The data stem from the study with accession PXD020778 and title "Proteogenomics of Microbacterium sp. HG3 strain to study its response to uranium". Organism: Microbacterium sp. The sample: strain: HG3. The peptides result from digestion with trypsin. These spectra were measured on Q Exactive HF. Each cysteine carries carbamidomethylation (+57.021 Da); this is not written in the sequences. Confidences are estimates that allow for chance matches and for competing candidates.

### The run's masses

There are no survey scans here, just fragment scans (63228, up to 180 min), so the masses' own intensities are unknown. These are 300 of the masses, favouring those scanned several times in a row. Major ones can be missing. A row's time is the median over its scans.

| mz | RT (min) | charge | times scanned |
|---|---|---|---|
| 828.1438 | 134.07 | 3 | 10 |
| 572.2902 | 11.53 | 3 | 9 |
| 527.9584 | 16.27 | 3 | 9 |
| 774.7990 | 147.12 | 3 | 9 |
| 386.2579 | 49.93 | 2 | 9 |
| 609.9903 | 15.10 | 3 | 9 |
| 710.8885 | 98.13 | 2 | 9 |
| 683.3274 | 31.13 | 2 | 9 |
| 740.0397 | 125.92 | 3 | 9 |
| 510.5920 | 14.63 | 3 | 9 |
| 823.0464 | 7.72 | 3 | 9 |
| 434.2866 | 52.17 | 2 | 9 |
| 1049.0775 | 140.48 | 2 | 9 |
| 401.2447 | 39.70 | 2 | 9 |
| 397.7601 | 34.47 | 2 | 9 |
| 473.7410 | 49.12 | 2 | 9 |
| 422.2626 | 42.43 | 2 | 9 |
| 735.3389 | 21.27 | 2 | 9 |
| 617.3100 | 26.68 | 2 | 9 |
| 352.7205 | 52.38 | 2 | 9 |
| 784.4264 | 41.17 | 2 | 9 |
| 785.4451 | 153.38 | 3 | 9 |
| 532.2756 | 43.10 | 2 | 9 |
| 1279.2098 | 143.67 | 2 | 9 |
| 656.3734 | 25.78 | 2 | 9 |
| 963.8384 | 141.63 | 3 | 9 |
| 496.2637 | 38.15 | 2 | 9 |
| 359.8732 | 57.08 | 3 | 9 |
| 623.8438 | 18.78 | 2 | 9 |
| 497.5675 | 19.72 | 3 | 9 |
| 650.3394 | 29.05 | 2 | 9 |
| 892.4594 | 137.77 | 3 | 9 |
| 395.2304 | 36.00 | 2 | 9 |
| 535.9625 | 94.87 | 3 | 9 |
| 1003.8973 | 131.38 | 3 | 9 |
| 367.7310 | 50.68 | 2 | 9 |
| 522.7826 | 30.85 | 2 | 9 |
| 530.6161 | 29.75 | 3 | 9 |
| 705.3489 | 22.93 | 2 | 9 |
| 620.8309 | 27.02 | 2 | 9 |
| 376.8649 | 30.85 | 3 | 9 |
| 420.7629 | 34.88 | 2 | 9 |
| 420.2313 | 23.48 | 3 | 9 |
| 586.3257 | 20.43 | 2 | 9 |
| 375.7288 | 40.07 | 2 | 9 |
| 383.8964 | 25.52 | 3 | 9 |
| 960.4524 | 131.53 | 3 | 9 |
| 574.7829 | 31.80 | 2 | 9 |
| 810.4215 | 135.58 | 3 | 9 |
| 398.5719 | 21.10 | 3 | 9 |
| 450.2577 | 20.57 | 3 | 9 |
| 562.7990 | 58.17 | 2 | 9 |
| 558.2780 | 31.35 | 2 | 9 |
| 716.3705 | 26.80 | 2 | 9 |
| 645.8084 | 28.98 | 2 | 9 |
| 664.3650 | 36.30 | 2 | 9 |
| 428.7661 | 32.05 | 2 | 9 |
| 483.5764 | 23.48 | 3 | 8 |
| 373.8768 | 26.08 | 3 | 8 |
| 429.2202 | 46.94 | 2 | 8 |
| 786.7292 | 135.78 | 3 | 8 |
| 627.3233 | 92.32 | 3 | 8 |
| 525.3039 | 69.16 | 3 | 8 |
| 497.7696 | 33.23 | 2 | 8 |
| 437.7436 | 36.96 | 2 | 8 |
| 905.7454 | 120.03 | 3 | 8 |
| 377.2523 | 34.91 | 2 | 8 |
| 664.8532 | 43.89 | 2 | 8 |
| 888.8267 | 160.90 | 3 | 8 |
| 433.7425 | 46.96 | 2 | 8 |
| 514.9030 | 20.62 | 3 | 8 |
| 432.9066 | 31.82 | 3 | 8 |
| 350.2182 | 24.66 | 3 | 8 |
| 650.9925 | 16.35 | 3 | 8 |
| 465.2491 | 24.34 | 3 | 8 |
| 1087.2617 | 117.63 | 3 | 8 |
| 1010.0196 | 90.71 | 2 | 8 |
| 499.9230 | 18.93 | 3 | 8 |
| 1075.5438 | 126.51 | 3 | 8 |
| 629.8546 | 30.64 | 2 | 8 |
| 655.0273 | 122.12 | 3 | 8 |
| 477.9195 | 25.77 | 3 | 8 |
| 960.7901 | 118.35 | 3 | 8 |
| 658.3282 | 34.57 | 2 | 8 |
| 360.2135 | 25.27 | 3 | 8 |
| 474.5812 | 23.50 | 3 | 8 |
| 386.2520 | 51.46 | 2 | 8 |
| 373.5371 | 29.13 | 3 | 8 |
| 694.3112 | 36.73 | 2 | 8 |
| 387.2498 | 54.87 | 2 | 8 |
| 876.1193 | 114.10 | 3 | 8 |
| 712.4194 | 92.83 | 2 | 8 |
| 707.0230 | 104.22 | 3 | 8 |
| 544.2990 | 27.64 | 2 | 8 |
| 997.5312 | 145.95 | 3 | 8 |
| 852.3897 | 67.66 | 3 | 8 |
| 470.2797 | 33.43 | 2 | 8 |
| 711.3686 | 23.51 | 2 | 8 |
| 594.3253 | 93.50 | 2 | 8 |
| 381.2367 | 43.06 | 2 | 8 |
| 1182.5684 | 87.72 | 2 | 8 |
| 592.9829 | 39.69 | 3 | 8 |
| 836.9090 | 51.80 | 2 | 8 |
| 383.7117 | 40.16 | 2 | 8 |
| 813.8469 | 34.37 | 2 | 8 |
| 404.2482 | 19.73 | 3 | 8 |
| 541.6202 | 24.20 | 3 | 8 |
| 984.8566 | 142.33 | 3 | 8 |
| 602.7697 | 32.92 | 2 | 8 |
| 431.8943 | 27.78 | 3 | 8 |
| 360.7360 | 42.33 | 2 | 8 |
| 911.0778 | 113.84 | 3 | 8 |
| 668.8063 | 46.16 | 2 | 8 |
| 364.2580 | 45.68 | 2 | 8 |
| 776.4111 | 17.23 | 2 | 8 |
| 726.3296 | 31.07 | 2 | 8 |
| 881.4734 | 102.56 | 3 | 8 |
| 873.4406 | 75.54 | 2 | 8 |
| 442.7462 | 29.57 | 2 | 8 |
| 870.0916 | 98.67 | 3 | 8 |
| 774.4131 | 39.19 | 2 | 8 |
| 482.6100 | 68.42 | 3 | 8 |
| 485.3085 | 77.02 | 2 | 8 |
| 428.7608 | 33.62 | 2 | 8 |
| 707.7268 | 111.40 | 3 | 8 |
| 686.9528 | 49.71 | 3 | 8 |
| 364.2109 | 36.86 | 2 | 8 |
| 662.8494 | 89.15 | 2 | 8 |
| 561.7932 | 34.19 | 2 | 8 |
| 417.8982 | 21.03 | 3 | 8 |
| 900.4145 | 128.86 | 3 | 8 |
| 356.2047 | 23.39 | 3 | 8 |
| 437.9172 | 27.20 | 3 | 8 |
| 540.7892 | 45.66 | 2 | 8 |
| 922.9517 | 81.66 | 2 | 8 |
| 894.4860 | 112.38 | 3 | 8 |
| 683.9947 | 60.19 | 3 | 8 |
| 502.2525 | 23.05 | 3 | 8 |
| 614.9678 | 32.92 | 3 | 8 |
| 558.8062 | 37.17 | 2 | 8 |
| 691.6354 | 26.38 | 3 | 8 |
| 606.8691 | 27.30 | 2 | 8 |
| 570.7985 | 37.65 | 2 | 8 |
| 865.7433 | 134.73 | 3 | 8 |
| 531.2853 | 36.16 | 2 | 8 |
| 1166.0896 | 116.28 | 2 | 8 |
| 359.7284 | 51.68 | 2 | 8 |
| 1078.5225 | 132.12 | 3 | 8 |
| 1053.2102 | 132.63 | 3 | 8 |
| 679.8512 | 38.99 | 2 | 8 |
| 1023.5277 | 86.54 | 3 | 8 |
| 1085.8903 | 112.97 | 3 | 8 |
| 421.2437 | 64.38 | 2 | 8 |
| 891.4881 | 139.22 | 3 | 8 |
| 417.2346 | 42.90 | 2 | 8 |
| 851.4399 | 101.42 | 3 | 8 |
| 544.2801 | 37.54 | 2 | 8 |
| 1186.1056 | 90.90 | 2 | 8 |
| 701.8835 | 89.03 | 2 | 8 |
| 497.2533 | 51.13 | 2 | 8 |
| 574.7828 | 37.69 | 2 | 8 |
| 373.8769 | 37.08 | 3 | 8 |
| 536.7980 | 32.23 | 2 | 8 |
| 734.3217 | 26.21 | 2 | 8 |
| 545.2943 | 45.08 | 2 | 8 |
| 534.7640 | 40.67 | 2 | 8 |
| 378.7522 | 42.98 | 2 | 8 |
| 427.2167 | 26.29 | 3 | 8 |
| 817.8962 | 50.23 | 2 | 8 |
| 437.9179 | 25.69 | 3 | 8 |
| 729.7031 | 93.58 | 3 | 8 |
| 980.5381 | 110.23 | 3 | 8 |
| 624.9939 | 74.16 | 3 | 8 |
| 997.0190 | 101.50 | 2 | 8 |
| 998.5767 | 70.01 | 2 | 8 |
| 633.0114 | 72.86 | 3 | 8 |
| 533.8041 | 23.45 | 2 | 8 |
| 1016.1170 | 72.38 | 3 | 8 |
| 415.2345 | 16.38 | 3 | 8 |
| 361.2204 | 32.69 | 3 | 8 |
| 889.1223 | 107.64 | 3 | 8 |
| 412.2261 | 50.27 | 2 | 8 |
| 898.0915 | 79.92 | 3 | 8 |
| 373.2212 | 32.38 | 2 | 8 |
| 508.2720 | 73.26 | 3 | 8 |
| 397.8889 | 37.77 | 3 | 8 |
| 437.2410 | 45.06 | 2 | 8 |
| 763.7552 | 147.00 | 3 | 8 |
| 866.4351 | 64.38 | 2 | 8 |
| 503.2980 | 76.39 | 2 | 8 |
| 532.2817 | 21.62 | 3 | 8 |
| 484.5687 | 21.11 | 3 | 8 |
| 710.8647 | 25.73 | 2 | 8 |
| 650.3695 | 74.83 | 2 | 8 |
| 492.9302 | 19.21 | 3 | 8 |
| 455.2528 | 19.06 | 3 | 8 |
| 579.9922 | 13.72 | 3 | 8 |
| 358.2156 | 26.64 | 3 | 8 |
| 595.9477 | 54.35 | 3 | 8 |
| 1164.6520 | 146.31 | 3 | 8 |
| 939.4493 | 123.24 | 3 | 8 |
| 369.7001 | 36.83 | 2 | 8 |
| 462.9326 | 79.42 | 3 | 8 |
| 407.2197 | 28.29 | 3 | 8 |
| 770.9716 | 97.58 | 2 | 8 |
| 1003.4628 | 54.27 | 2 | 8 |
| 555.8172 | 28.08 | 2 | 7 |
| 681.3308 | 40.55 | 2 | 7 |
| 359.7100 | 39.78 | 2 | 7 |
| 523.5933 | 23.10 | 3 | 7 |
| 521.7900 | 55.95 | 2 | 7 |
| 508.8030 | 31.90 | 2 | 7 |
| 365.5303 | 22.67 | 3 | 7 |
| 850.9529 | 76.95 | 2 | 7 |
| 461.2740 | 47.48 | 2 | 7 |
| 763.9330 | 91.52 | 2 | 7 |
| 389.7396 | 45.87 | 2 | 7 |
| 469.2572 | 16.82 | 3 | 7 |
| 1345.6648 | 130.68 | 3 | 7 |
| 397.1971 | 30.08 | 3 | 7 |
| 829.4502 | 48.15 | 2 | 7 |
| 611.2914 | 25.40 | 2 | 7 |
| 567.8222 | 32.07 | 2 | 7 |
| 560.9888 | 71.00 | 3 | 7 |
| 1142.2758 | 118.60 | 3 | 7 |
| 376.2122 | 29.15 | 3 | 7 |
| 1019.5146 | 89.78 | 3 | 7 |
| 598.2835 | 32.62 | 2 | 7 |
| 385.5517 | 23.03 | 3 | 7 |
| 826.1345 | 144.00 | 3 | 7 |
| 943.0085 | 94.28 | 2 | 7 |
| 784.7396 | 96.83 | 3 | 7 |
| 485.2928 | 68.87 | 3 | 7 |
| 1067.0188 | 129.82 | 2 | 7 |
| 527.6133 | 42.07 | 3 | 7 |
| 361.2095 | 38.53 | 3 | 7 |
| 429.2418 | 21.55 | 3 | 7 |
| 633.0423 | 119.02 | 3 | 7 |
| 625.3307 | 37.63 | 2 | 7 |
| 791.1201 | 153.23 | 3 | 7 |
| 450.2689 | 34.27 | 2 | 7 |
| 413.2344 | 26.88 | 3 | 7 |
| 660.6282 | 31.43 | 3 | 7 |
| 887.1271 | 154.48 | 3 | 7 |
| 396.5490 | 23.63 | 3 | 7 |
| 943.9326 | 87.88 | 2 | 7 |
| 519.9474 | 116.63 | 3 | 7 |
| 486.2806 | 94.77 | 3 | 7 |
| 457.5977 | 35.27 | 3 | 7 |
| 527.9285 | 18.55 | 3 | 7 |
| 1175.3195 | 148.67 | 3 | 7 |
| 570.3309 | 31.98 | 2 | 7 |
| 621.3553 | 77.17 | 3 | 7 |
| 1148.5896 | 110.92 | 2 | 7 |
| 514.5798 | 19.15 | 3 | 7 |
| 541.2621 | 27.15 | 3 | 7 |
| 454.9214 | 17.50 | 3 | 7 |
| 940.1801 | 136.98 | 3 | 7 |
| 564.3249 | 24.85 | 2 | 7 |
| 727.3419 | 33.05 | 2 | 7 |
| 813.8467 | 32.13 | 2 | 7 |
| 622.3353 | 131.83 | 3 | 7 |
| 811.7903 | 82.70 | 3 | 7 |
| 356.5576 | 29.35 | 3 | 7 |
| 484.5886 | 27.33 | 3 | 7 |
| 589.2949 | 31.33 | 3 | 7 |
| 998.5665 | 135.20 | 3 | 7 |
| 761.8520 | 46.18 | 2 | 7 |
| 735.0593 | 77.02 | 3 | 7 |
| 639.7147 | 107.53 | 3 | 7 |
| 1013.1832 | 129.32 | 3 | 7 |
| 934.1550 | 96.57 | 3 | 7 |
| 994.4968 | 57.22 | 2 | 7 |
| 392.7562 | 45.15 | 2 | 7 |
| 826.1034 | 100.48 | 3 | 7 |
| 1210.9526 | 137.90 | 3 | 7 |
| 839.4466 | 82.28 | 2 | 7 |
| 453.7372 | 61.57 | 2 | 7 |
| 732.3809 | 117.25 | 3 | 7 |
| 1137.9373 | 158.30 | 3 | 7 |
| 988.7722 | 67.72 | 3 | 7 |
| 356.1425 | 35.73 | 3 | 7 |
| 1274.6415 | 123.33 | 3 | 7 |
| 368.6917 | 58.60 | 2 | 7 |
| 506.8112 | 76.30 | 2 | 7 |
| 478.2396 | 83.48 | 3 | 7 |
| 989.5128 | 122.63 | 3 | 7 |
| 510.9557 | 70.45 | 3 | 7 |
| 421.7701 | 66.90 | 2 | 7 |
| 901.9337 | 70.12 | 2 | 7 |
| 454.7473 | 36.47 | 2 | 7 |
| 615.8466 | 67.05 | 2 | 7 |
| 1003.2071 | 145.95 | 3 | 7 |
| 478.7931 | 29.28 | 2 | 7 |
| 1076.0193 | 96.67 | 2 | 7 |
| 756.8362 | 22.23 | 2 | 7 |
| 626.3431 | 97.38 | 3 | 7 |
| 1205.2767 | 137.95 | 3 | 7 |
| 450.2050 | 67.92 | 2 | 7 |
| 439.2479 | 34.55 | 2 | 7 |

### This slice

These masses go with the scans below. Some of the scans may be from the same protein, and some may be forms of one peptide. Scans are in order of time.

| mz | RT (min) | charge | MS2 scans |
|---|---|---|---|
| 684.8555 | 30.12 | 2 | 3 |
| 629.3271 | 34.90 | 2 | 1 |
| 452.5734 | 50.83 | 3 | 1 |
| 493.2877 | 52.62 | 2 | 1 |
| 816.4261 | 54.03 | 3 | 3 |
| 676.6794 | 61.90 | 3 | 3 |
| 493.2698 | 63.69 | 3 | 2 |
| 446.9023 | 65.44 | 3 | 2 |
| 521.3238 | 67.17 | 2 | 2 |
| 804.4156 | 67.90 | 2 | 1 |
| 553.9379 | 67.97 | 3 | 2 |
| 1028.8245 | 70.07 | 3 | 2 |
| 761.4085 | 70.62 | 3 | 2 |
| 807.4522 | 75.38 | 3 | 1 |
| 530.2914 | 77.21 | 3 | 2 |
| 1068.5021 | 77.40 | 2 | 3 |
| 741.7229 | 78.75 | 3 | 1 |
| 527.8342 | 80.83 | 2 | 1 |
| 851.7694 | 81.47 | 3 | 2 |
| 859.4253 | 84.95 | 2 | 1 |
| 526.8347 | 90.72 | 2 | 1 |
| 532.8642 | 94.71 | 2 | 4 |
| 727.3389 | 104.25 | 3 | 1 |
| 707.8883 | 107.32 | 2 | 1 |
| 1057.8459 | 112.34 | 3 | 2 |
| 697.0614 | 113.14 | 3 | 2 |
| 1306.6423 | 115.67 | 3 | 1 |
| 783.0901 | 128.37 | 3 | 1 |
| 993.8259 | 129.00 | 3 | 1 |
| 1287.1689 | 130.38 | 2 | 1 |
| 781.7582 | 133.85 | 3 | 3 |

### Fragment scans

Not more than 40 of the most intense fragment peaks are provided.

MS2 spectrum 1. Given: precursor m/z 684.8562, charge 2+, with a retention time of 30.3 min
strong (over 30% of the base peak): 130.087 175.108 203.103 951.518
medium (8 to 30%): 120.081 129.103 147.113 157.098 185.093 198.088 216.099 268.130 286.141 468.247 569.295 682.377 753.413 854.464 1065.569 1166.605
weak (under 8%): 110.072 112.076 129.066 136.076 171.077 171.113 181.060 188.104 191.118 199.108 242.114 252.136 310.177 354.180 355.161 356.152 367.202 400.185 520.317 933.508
Top candidate: TTTNPTALTTGYK (confidence 0.99)
What each peak is:
* 129.103 = y1-H2O
* 130.087 = y1-NH3
* 136.076 = Y immonium
* 147.113 = y1
* 171.113 = int(PT-CO)
* 175.108 = a2
* 185.093 = b2-H2O
* 188.104 = int(TN-CO)
* 198.088 = int(TN-H2O)
* 199.108 = int(PT)
* 203.103 = b2
* 216.099 = int(TN)
* 286.141 = b3-H2O
* 310.177 = y2
* 367.202 = y3
* 400.185 = b4-H2O
* 468.247 = y4
* 569.295 = y5
* 682.377 = y6
* 753.413 = y7
* 854.464 = y8
* 933.508 = y9-H2O
* 951.518 = y9
* 1065.569 = y10
* 1166.605 = y11

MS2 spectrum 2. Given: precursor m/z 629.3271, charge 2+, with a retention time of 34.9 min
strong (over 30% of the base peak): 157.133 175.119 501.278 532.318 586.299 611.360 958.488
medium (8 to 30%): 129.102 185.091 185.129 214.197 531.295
Top candidate: ALDPSATANEIR (confidence 0.85)
What each peak is:
* 157.133 = a2
* 175.119 = y1
* 185.091 = int(PS)
* 185.129 = b2
* 531.295 = y4
* 958.488 = y9

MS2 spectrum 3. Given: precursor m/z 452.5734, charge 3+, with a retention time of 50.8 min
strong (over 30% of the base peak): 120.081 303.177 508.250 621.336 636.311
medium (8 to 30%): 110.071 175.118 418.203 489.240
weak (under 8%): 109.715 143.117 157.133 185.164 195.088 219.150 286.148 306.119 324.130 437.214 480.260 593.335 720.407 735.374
Top candidate: HGELAIVFADQR (confidence 0.99)
What each peak is:
* 110.071 = H immonium
* 120.081 = F immonium
* 175.118 = y1
* 195.088 = b2
* 286.148 = y2-NH3
* 303.177 = y2
* 306.119 = b3-H2O
* 324.130 = b3
* 418.203 = y3
* 437.214 = b4
* 489.240 = y4
* 508.250 = b5
* 593.335 = a6
* 621.336 = b6
* 636.311 = y5
* 720.407 = b7
* 735.374 = y6

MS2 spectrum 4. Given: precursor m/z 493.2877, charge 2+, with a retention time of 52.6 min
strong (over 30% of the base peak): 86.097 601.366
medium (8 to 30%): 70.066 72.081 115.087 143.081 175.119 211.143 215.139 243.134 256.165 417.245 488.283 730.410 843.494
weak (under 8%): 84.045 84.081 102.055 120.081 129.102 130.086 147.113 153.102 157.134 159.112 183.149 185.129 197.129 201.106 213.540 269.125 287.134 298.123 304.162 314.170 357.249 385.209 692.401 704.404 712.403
Top candidate: AALEIALER (confidence 0.99)
What each peak is:
* 84.045 = E-H2O immonium
* 86.097 = L/I immonium
* 102.055 = E immonium
* 115.087 = a2
* 143.081 = b2
* 157.134 = int(AL-CO)
* 175.119 = y1
* 185.129 = int(AL)
* 215.139 = int(LE-CO)
* 243.134 = int(LE)
* 256.165 = b3
* 287.134 = y2-NH3
* 304.162 = y2
* 314.170 = int(ALE)
* 385.209 = b4
* 417.245 = y3
* 488.283 = y4
* 601.366 = y5
* 712.403 = y6-H2O
* 730.410 = y6
* 843.494 = y7

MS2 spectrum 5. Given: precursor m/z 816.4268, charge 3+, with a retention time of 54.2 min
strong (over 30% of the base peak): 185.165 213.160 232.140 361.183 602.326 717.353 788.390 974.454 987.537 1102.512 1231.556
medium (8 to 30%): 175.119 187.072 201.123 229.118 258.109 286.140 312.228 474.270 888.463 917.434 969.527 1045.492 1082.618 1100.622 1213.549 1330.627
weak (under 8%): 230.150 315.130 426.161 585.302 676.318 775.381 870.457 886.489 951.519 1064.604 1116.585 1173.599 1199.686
Top candidate: not identified

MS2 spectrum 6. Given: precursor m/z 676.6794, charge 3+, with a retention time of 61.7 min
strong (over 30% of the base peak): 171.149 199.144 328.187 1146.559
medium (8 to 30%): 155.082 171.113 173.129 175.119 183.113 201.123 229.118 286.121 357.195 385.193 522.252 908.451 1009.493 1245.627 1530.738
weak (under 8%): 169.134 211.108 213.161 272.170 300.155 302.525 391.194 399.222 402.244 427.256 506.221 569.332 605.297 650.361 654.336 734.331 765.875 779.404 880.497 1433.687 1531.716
Top candidate: VVEVAPGMVHTEEFTLNR (confidence 0.99)
What each peak is:
* 155.082 = int(PG)
* 171.113 = int(VA)
* 171.149 = a2
* 175.119 = y1
* 199.144 = b2
* 201.123 = int(VE-CO)
* 211.108 = int(VE-H2O)
* 229.118 = int(VE)
* 286.121 = int(PGM)
* 300.155 = int(EVA)
* 328.187 = b3
* 385.193 = int(PGMV)
* 399.222 = int(VEVA)
* 402.244 = y3
* 427.256 = b4
* 522.252 = int(PGMVH)
* 650.361 = y5
* 765.875 = y13++
* 779.404 = y6
* 908.451 = y7
* 1009.493 = y8
* 1146.559 = y9
* 1245.627 = y10
* 1433.687 = y12
* 1530.738 = y13

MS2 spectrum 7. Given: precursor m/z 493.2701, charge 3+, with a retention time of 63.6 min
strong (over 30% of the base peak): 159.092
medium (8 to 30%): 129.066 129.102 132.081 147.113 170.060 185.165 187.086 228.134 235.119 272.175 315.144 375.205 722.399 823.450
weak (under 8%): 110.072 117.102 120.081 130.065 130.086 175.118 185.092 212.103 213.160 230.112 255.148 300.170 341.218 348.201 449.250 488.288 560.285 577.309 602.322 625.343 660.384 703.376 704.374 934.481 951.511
Top candidate: GAWLVQTPHLPMK (confidence 0.75); GAWIVQTPHLPMK (confidence 0.25)
Mass alone cannot separate the I and L versions.
What each peak is (first sequence):
* 110.072 = H immonium
* 129.066 = b2
* 129.102 = y1-H2O
* 130.086 = y1-NH3
* 147.113 = y1
* 159.092 = W immonium
* 185.165 = int(LV-CO)
* 212.103 = int(QT-H2O)
* 213.160 = int(LV)
* 228.134 = int(VQ)
* 230.112 = int(QT)
* 235.119 = int(PH)
* 272.175 = int(WL-CO)
* 300.170 = int(WL)
* 315.144 = b3
* 341.218 = int(LVQ)
* 348.201 = int(PHL)
* 375.205 = y3
* 449.250 = int(TPHL)
* 488.288 = y4
* 625.343 = y5
* 722.399 = y6
* 823.450 = y7
* 934.481 = y8-NH3
* 951.511 = y8

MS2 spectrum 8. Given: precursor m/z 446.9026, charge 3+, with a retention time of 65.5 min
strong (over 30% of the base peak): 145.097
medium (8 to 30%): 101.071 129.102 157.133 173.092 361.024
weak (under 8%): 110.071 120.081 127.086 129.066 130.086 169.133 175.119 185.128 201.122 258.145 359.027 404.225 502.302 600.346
Top candidate: unidentified

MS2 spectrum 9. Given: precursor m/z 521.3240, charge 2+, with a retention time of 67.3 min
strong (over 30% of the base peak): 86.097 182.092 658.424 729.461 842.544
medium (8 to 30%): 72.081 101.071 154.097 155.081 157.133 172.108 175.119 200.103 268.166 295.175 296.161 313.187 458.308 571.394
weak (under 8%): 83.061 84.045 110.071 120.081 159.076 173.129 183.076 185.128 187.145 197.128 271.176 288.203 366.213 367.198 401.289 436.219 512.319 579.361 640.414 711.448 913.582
Top candidate: QALASLGLLR (confidence 0.99)
What each peak is:
* 84.045 = Q-NH3 immonium
* 86.097 = L/I immonium
* 101.071 = a1
* 157.133 = int(AL-CO)
* 159.076 = int(AS)
* 172.108 = a2
* 175.119 = y1
* 182.092 = b2-H2O
* 183.076 = b2-NH3
* 185.128 = int(AL)
* 200.103 = b2
* 271.176 = y2-NH3
* 288.203 = y2
* 295.175 = b3-H2O
* 296.161 = b3-NH3
* 313.187 = b3
* 366.213 = b4-H2O
* 367.198 = b4-NH3
* 401.289 = y3
* 458.308 = y4
* 512.319 = p-H2O++
* 571.394 = y5
* 640.414 = y6-H2O
* 658.424 = y6
* 711.448 = y7-H2O
* 729.461 = y7
* 842.544 = y8
* 913.582 = y9

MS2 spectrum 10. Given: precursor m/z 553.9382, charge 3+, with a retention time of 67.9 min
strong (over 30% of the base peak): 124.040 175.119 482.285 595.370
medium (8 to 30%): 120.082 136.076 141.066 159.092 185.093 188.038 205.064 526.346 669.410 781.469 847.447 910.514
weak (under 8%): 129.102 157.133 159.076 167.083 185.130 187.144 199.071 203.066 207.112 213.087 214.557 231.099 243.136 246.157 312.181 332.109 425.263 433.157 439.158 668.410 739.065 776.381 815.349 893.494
Top candidate: GM(ox)SDETIESVLGLHR (confidence 0.99)
What each peak is:
* 141.066 = b2-CH4SO
* 175.119 = y1
* 205.064 = b2
* 312.181 = y2
* 332.109 = int(SDE)
* 425.263 = y3
* 433.157 = int(SDET)
* 482.285 = y4
* 595.370 = y5
* 781.469 = y7
* 815.349 = b8-CH4SO
* 893.494 = y8-NH3
* 910.514 = y8

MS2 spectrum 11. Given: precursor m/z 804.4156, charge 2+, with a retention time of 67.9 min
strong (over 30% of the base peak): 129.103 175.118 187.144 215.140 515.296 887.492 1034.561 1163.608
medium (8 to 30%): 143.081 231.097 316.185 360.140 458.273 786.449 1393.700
Top candidate: TLTEEFTGTLGPSVR (confidence 0.99)
What each peak is:
* 175.118 = y1
* 187.144 = a2
* 215.140 = b2
* 231.097 = int(TE)
* 316.185 = b3
* 360.140 = int(TEE)
* 458.273 = y4
* 515.296 = y5
* 786.449 = y8
* 887.492 = y9
* 1034.561 = y10
* 1163.608 = y11
* 1393.700 = y13

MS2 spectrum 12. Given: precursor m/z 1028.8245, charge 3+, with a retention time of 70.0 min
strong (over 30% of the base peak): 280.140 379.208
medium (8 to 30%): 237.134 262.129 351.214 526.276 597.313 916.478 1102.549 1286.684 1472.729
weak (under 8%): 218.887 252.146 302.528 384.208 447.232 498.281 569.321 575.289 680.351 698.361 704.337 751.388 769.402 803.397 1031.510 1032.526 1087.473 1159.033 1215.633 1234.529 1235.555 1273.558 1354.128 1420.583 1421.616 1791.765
Top candidate: AAHVFATAPDSDRASDADAIADLVEQSGQR (confidence 0.99)
What each peak is:
* 237.134 = int(HV)
* 252.146 = a3
* 262.129 = b3-H2O
* 280.140 = b3
* 351.214 = a4
* 379.208 = b4
* 447.232 = y4
* 498.281 = a5
* 526.276 = b5
* 569.321 = a6
* 575.289 = y5
* 597.313 = b6
* 680.351 = b7-H2O
* 698.361 = b7
* 704.337 = y6
* 751.388 = b8-H2O
* 769.402 = b8
* 803.397 = y7
* 916.478 = y8
* 1031.510 = y9
* 1102.549 = y10
* 1215.633 = y11
* 1354.128 = b27-H2O++
* 1472.729 = y14

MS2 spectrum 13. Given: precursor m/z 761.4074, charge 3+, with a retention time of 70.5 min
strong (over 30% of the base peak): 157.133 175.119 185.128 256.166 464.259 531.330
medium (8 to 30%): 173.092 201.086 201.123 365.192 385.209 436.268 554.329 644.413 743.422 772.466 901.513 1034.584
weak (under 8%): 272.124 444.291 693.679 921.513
Top candidate: LAAEVEQLRDANAEQLSGVLR (confidence 0.90)
What each peak is:
* 157.133 = a2
* 173.092 = int(AE-CO)
* 175.119 = y1
* 185.128 = b2
* 201.086 = int(AE)
* 201.123 = int(LS)
* 256.166 = b3
* 272.124 = int(AAE)
* 385.209 = b4
* 444.291 = y4
* 531.330 = y5
* 644.413 = y6
* 772.466 = y7
* 901.513 = y8

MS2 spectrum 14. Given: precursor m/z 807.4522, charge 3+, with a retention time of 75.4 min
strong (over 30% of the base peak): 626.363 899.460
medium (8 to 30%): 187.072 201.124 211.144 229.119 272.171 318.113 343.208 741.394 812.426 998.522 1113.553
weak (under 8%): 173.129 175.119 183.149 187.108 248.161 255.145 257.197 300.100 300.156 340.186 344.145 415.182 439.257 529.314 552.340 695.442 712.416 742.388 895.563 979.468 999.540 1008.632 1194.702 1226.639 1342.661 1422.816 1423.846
Top candidate: KKPLEVLSLADLDVSADPSVAPR (confidence 0.99)
What each peak is:
* 173.129 = int(LS-CO)
* 175.119 = y1
* 183.149 = int(PL-CO)
* 187.072 = int(AD)
* 187.108 = int(VS)
* 201.124 = int(LS)
* 211.144 = int(PL)
* 229.119 = int(EV)
* 255.145 = y2-NH3
* 257.197 = b2
* 272.171 = y2
* 300.156 = int(LAD)
* 340.186 = int(PLE)
* 343.208 = y3
* 344.145 = int(DLD)
* 415.182 = int(ADLD)
* 439.257 = int(PLEV)
* 529.314 = y5
* 552.340 = int(PLEVL)
* 626.363 = y6
* 695.442 = b6
* 741.394 = y7
* 812.426 = y8
* 895.563 = b8
* 899.460 = y9
* 998.522 = y10
* 1008.632 = b9
* 1113.553 = y11
* 1194.702 = b11
* 1226.639 = y12
* 1422.816 = b13

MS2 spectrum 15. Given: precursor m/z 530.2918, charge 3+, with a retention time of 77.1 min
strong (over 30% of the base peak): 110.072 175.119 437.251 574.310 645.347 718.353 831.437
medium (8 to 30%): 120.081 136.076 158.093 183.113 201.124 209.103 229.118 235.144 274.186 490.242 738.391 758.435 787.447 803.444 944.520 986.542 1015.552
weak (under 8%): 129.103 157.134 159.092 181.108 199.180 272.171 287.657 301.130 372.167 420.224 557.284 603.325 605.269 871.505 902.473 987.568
Top candidate: IDAFRDIIAHYVR (confidence 0.99)
What each peak is:
* 110.072 = H immonium
* 120.081 = F immonium
* 136.076 = Y immonium
* 158.093 = y1-NH3
* 175.119 = y1
* 181.108 = int(AH-CO)
* 201.124 = a2
* 209.103 = int(AH)
* 229.118 = b2
* 274.186 = y2
* 287.657 = y4++
* 301.130 = int(HY)
* 372.167 = int(AHY)
* 420.224 = y3-NH3
* 437.251 = y3
* 490.242 = int(DAFR)
* 557.284 = y4-NH3
* 574.310 = y4
* 603.325 = b5
* 645.347 = y5
* 718.353 = b6
* 738.391 = y12++
* 758.435 = y6
* 803.444 = a7
* 831.437 = b7
* 944.520 = b8
* 986.542 = y8
* 987.568 = a9
* 1015.552 = b9

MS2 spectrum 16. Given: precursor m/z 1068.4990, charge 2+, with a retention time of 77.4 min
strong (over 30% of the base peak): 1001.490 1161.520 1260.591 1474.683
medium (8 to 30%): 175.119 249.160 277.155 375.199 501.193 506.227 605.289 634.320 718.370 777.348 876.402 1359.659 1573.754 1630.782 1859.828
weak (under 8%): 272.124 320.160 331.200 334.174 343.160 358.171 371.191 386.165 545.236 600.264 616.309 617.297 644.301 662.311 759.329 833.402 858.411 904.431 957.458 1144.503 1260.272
Top candidate: YLGGDGVDVVCPADLTEAER (confidence 0.99)
What each peak is:
* 175.119 = y1
* 249.160 = a2
* 272.124 = int(DGV)
* 277.155 = b2
* 334.174 = b3
* 343.160 = int(LGGD)
* 358.171 = y3-NH3
* 371.191 = int(GVDV)
* 375.199 = y3
* 506.227 = b5
* 545.236 = b6-H2O
* 605.289 = y5
* 634.320 = a7
* 644.301 = b7-H2O
* 662.311 = b7
* 718.370 = y6
* 759.329 = b8-H2O
* 777.348 = b8
* 833.402 = y7
* 858.411 = b9-H2O
* 876.402 = b9
* 904.431 = y8
* 957.458 = b10-H2O
* 1001.490 = y9
* 1144.503 = y10-NH3
* 1161.520 = y10
* 1260.591 = y11
* 1359.659 = y12
* 1474.683 = y13
* 1573.754 = y14
* 1630.782 = y15
* 1859.828 = y18

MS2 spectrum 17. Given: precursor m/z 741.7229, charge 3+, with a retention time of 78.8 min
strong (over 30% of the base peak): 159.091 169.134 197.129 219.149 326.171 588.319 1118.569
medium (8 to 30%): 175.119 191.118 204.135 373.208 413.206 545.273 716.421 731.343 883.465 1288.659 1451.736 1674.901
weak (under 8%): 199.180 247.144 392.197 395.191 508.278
Top candidate: FVPVESIYAVCEIKPVMNK (confidence 0.90)
What each peak is:
* 219.149 = a2
* 247.144 = b2
* 326.171 = int(PVE)
* 392.197 = y3
* 413.206 = int(PVES)
* 588.319 = y5
* 716.421 = y6
* 1118.569 = y9
* 1288.659 = y11
* 1451.736 = y12

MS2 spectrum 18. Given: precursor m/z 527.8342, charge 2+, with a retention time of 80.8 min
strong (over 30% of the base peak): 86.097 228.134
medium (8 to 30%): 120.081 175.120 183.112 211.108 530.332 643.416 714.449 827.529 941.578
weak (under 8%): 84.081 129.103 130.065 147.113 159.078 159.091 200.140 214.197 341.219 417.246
Top candidate: INLALIIER (confidence 0.99)
What each peak is:
* 86.097 = L/I immonium
* 175.120 = y1
* 200.140 = a2
* 211.108 = b2-NH3
* 228.134 = b2
* 341.219 = b3
* 417.246 = y3
* 530.332 = y4
* 643.416 = y5
* 714.449 = y6
* 827.529 = y7
* 941.578 = y8

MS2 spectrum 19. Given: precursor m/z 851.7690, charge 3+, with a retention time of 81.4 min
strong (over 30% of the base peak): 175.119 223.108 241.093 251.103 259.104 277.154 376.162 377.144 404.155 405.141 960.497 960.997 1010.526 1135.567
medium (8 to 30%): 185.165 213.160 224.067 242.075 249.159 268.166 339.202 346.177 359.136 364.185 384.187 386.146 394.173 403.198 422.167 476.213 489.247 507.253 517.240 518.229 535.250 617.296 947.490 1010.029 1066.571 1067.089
Top candidate: GNSYIVPTANLAYIELGTEESRR (confidence 0.90)
What each peak is:
* 175.119 = y1
* 185.165 = int(IV-CO)
* 213.160 = int(IV)
* 223.108 = int(SY-CO)
* 241.093 = b3-H2O
* 242.075 = b3-NH3
* 249.159 = int(YI-CO)
* 251.103 = int(SY)
* 259.104 = b3
* 277.154 = int(YI)
* 346.177 = int(SYI-H2O)
* 364.185 = int(SYI)
* 384.187 = int(PTAN)
* 394.173 = a4
* 404.155 = b4-H2O
* 405.141 = b4-NH3
* 422.167 = b4
* 507.253 = a5
* 517.240 = b5-H2O
* 518.229 = b5-NH3
* 535.250 = b5
* 617.296 = b6-NH3
* 947.490 = y8
* 960.497 = y17++
* 960.997 = y17++ M+1
* 1010.029 = y18++
* 1066.571 = y19++

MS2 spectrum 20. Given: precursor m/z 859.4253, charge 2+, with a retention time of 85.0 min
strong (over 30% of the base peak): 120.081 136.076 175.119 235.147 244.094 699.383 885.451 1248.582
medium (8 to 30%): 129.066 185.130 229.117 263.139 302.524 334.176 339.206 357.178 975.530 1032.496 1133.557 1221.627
Top candidate: GADLLDTFGEPGGAELR (confidence 0.99)
What each peak is:
* 120.081 = F immonium
* 129.066 = b2
* 175.119 = y1
* 229.117 = int(DL)
* 244.094 = b3
* 357.178 = b4
* 699.383 = y7
* 885.451 = y9
* 1032.496 = y10
* 1133.557 = y11
* 1248.582 = y12

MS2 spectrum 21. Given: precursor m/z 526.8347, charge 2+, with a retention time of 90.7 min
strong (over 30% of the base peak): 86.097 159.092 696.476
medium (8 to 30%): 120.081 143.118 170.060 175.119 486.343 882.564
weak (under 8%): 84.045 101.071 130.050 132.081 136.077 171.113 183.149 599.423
Top candidate: AVWPLVVLR (confidence 0.99)
What each peak is:
* 86.097 = L/I immonium
* 143.118 = a2
* 159.092 = W immonium
* 171.113 = b2
* 175.119 = y1
* 486.343 = y4
* 599.423 = y5
* 696.476 = y6
* 882.564 = y7

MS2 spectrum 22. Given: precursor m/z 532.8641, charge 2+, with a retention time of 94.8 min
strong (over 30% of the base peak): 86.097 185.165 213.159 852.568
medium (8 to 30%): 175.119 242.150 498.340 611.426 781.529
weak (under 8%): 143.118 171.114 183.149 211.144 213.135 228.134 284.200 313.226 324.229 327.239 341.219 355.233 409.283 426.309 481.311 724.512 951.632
Top candidate: LVAGLLPLLR (confidence 0.99)
What each peak is:
* 86.097 = L/I immonium
* 143.118 = int(VA-CO)
* 171.114 = int(VA)
* 175.119 = y1
* 183.149 = int(LP-CO)
* 185.165 = a2
* 211.144 = int(LP)
* 213.159 = b2
* 228.134 = int(VAG)
* 242.150 = int(AGL)
* 284.200 = b3
* 313.226 = a4
* 324.229 = int(LLP)
* 341.219 = b4
* 355.233 = int(AGLL)
* 481.311 = y4-NH3
* 498.340 = y4
* 611.426 = y5
* 724.512 = y6
* 781.529 = y7
* 852.568 = y8
* 951.632 = y9

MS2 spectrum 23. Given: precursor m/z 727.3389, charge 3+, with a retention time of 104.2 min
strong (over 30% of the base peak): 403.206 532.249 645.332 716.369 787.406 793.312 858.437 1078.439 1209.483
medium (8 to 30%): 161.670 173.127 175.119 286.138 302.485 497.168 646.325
Top candidate: EHDDPGAAVDAMLAAALENGGR (confidence 0.99)
What each peak is:
* 175.119 = y1
* 286.138 = int(AVD)
* 403.206 = y4
* 497.168 = b4
* 532.249 = y5
* 645.332 = y6
* 716.369 = y7
* 787.406 = y8
* 793.312 = b8
* 858.437 = y9
* 1078.439 = b11
* 1209.483 = b12

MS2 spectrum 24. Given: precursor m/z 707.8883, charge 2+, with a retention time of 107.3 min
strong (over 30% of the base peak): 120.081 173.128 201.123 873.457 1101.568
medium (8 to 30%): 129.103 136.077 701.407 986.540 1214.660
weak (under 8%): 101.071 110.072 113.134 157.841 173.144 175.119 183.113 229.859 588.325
Top candidate: TVLDLGDLGLGWR (confidence 0.99)
What each peak is:
* 173.128 = a2
* 175.119 = y1
* 183.113 = b2-H2O
* 201.123 = b2
* 588.325 = y5
* 701.407 = y6
* 873.457 = y8
* 986.540 = y9
* 1101.568 = y10
* 1214.660 = y11

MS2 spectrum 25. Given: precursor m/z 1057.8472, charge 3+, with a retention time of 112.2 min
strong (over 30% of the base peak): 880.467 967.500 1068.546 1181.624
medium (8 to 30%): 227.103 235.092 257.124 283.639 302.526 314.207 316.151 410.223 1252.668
Top candidate: SLDAGM(ox)LDEHIAYLTSDAALTSPFVQSFR (confidence 0.60)
What each peak is:
* 316.151 = b3
* 880.467 = y7
* 967.500 = y8
* 1068.546 = y9
* 1181.624 = y10
* 1252.668 = y11

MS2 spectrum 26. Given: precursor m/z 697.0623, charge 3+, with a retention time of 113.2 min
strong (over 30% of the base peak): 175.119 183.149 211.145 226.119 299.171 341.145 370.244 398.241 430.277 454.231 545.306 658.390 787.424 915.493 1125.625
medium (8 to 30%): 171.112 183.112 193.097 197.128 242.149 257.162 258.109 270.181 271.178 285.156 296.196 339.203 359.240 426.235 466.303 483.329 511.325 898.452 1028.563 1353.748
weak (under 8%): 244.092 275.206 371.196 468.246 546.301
Top candidate: GALGVLPQDLPLQELDAAIR (confidence 0.99)
What each peak is:
* 171.112 = int(LG)
* 175.119 = y1
* 183.149 = int(LP-CO)
* 211.145 = int(LP)
* 226.119 = int(PQ)
* 242.149 = b3
* 244.092 = int(QD)
* 258.109 = int(QE)
* 270.181 = int(LGV)
* 271.178 = y2-NH3
* 299.171 = b4
* 339.203 = int(LPQ)
* 341.145 = int(PQD)
* 359.240 = y3
* 370.244 = a5
* 398.241 = b5
* 430.277 = y4
* 454.231 = int(LPQD)
* 468.246 = int(PLQE)
* 483.329 = a6
* 511.325 = b6
* 545.306 = y5
* 658.390 = y6
* 787.424 = y7
* 898.452 = y8-NH3
* 915.493 = y8
* 1028.563 = y9
* 1125.625 = y10
* 1353.748 = y12

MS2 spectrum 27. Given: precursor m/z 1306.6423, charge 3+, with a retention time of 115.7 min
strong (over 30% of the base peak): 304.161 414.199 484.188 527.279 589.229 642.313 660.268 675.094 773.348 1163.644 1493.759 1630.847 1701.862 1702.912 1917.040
Top candidate: MDPSASAIDSVNTIVNDNGVLTAHNTDYSAIAQLIER isolated at M+2 (confidence 0.30); MDPSASAIDSVNTIVNDN(deam)GVLTAHNTDYSAIAQLIER isolated at M+1 (confidence 0.15); MDPSASAIDSVNTIVNDDGVLTAHNTDYSAIAQLIER isolated at M+1 (confidence 0.05)
What each peak is (first sequence):
* 304.161 = y2
* 414.199 = int(PSASA)
* 484.188 = b5-H2O
* 527.279 = int(PSASAI)
* 589.229 = b6
* 660.268 = b7
* 773.348 = b8
* 1163.644 = y10
* 1493.759 = y13
* 1701.862 = y15

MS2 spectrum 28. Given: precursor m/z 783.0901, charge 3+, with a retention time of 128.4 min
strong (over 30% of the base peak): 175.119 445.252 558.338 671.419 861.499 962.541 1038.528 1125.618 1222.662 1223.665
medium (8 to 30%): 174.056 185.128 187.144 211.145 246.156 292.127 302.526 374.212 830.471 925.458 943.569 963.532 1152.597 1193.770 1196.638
Top candidate: IGIAGHNLFDIAYTW(kyn)LLAQAR (confidence 0.90)
What each peak is:
* 175.119 = y1
* 185.128 = int(IA)
* 246.156 = y2
* 292.127 = int(TW(kyn))
* 374.212 = y3
* 445.252 = y4
* 558.338 = y5
* 671.419 = y6
* 861.499 = y7
* 962.541 = y8
* 1038.528 = b10
* 1125.618 = y9
* 1196.638 = y10
* 1222.662 = b12
* 1223.665 = b12 M+1

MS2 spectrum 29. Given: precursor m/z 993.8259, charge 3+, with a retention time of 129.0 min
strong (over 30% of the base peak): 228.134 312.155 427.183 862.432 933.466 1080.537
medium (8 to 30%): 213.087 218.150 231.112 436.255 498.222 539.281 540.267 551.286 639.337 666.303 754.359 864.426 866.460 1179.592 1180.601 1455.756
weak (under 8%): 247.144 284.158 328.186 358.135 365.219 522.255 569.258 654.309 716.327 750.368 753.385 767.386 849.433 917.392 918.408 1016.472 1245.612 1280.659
Top candidate: LNPDVDLVDTLNGGEFTVFAPVDDAFAK (confidence 0.99)
What each peak is:
* 213.087 = int(PD)
* 218.150 = y2
* 228.134 = b2
* 247.144 = int(VF)
* 312.155 = int(PDV)
* 328.186 = int(VDL)
* 358.135 = int(NGGE)
* 365.219 = y3
* 427.183 = int(PDVD)
* 436.255 = y4
* 498.222 = int(PVDDA)
* 522.255 = b5-NH3
* 539.281 = b5
* 540.267 = int(PDVDL)
* 551.286 = y5
* 639.337 = int(PDVDLV)
* 654.309 = b6
* 666.303 = y6
* 750.368 = b7-NH3
* 767.386 = b7
* 849.433 = b8-NH3
* 862.432 = y8
* 866.460 = b8
* 933.466 = y9
* 1080.537 = y10
* 1179.592 = y11
* 1180.601 = y11 M+1
* 1280.659 = y12

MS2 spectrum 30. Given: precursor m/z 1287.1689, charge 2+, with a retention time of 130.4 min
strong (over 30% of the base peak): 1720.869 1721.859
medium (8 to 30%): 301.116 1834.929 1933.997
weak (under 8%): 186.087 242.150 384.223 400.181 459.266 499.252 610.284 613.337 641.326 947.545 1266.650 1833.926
Top candidate: IQDGQVVIPELDGFDELFVGINR (confidence 0.90)
What each peak is:
* 242.150 = b2
* 301.116 = int(QDG)
* 384.223 = int(GQVV)
* 400.181 = int(DGQV)
* 459.266 = y4
* 641.326 = b6
* 947.545 = y8
* 1266.650 = y11
* 1720.869 = y15
* 1721.859 = y15 M+1
* 1833.926 = y16

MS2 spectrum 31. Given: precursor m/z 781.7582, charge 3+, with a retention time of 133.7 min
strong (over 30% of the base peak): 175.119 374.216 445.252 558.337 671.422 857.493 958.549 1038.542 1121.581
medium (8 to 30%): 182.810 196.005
Compared with scan 28, the neutral mass is about 4.00 Da lighter. Shared peaks include that scan's b10, y1, y3, y4, y5 and y6. Shifted by that mass: that scan's y7 to 857.493, y8 to 958.549.
Top candidate: IGIAGHNLFDIAYTWLLAQAR (confidence 0.90)
What each peak is:
* 175.119 = y1
* 374.216 = y3
* 445.252 = y4
* 558.337 = y5
* 671.422 = y6
* 857.493 = y7
* 958.549 = y8
* 1038.542 = b10

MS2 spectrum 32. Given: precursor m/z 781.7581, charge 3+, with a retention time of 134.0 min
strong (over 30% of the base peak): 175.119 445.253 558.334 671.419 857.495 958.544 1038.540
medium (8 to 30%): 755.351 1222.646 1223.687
Same precursor as scan 31 and at about the same time. The peaks in common include scan 31's b10, y1, y4, y5, y6, y7 and y8.
Top candidate: IGIAGHNLFDIAYTWLLAQAR (confidence 0.90)
What each peak is:
* 175.119 = y1
* 445.253 = y4
* 558.334 = y5
* 671.419 = y6
* 857.495 = y7
* 958.544 = y8
* 1038.540 = b10
* 1222.646 = b12

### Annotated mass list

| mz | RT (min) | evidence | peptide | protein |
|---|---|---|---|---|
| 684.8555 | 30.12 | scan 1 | TTTNPTALTTGYK | - |
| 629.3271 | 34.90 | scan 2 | ALDPSATANEIR | - |
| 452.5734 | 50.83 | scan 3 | HGELAIVFADQR | mutM |
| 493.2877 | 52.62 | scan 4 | AALEIALER | Helix-turn-helix domain-containing protein (A0ACD4B2Q4) |
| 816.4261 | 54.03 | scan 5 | unassigned | - |
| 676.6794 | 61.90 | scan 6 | VVEVAPGMVHTEEFTLNR | SDR family oxidoreductase (A0ACD4B2B6) |
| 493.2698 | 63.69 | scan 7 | GAWLVQTPHLPMK (I or L uncertain) | - |
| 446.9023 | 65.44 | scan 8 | unassigned | - |
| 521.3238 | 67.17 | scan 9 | QALASLGLLR | NUDIX hydrolase family protein (A0ACD4B4R2) |
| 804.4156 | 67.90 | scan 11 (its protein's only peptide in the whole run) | TLTEEFTGTLGPSVR | histidine kinase (A0AAJ5SGY5) (rests on one peptide) |
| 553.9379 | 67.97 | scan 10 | GM(ox)SDETIESVLGLHR | Helix-turn-helix domain-containing protein (A0ACD4B2Q4) |
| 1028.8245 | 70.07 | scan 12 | AAHVFATAPDSDRASDADAIADLVEQSGQR | - |
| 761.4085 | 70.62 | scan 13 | LAAEVEQLRDANAEQLSGVLR | - |
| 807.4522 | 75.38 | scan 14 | KKPLEVLSLADLDVSADPSVAPR | - |
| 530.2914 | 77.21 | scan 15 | IDAFRDIIAHYVR | - |
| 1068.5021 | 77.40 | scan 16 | YLGGDGVDVVCPADLTEAER | - |
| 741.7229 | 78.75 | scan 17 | FVPVESIYAVCEIKPVMNK | - |
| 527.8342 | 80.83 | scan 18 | INLALIIER | - |
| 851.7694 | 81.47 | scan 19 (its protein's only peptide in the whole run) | GNSYIVPTANLAYIELGTEESRR | DUF3107 domain-containing protein (A0ACD4B336) (rests on one peptide) |
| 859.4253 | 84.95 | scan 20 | GADLLDTFGEPGGAELR | - |
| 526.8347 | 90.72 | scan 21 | AVWPLVVLR | Aminotransferase (A0AAJ5SK74) |
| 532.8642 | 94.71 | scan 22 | LVAGLLPLLR | SDR family oxidoreductase (A0ACD4B2B6) |
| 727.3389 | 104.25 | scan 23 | EHDDPGAAVDAMLAAALENGGR | - |
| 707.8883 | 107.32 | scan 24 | TVLDLGDLGLGWR | Aminotransferase (A0AAJ5SK74) |
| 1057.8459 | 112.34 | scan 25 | SLDAGM(ox)LDEHIAYLTSDAALTSPFVQSFR (uncertain) | SAM-dependent methyltransferase (A0AAD3X1M5), if the peptide is right |
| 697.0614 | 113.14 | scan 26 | GALGVLPQDLPLQELDAAIR | - |
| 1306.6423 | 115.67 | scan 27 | MDPSASAIDSVNTIVNDNGVLTAHNTDYSAIAQLIER isolated at M+2 (only a guess) | - |
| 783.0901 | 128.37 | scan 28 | IGIAGHNLFDIAYTW(kyn)LLAQAR | - |
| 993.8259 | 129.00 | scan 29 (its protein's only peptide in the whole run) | LNPDVDLVDTLNGGEFTVFAPVDDAFAK | Fasciclin domain-containing protein (A0ACD4B3F6) (rests on one peptide) |
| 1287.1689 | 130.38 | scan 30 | IQDGQVVIPELDGFDELFVGINR | - |
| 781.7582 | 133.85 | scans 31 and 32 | IGIAGHNLFDIAYTWLLAQAR | - |

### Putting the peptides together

- Scans 4 and 10: 2 peptides of Helix-turn-helix domain-containing protein (NMQ05_12465, A0ACD4B2Q4, Microbacterium maritypicum). These scans cover residues 79-87 and 107-121 of its 480 residues.
- Scans 6 and 22: 2 peptides of SDR family oxidoreductase (NMQ05_11115, A0ACD4B2B6, Microbacterium maritypicum). These scans cover residues 113-122 and 176-193 of its 260 residues.
- Scans 21 and 24: 2 peptides of Aminotransferase (PWF71_11545, A0AAJ5SK74, Microbacterium maritypicum). These scans cover residues 224-236 and 278-286 of its 989 residues.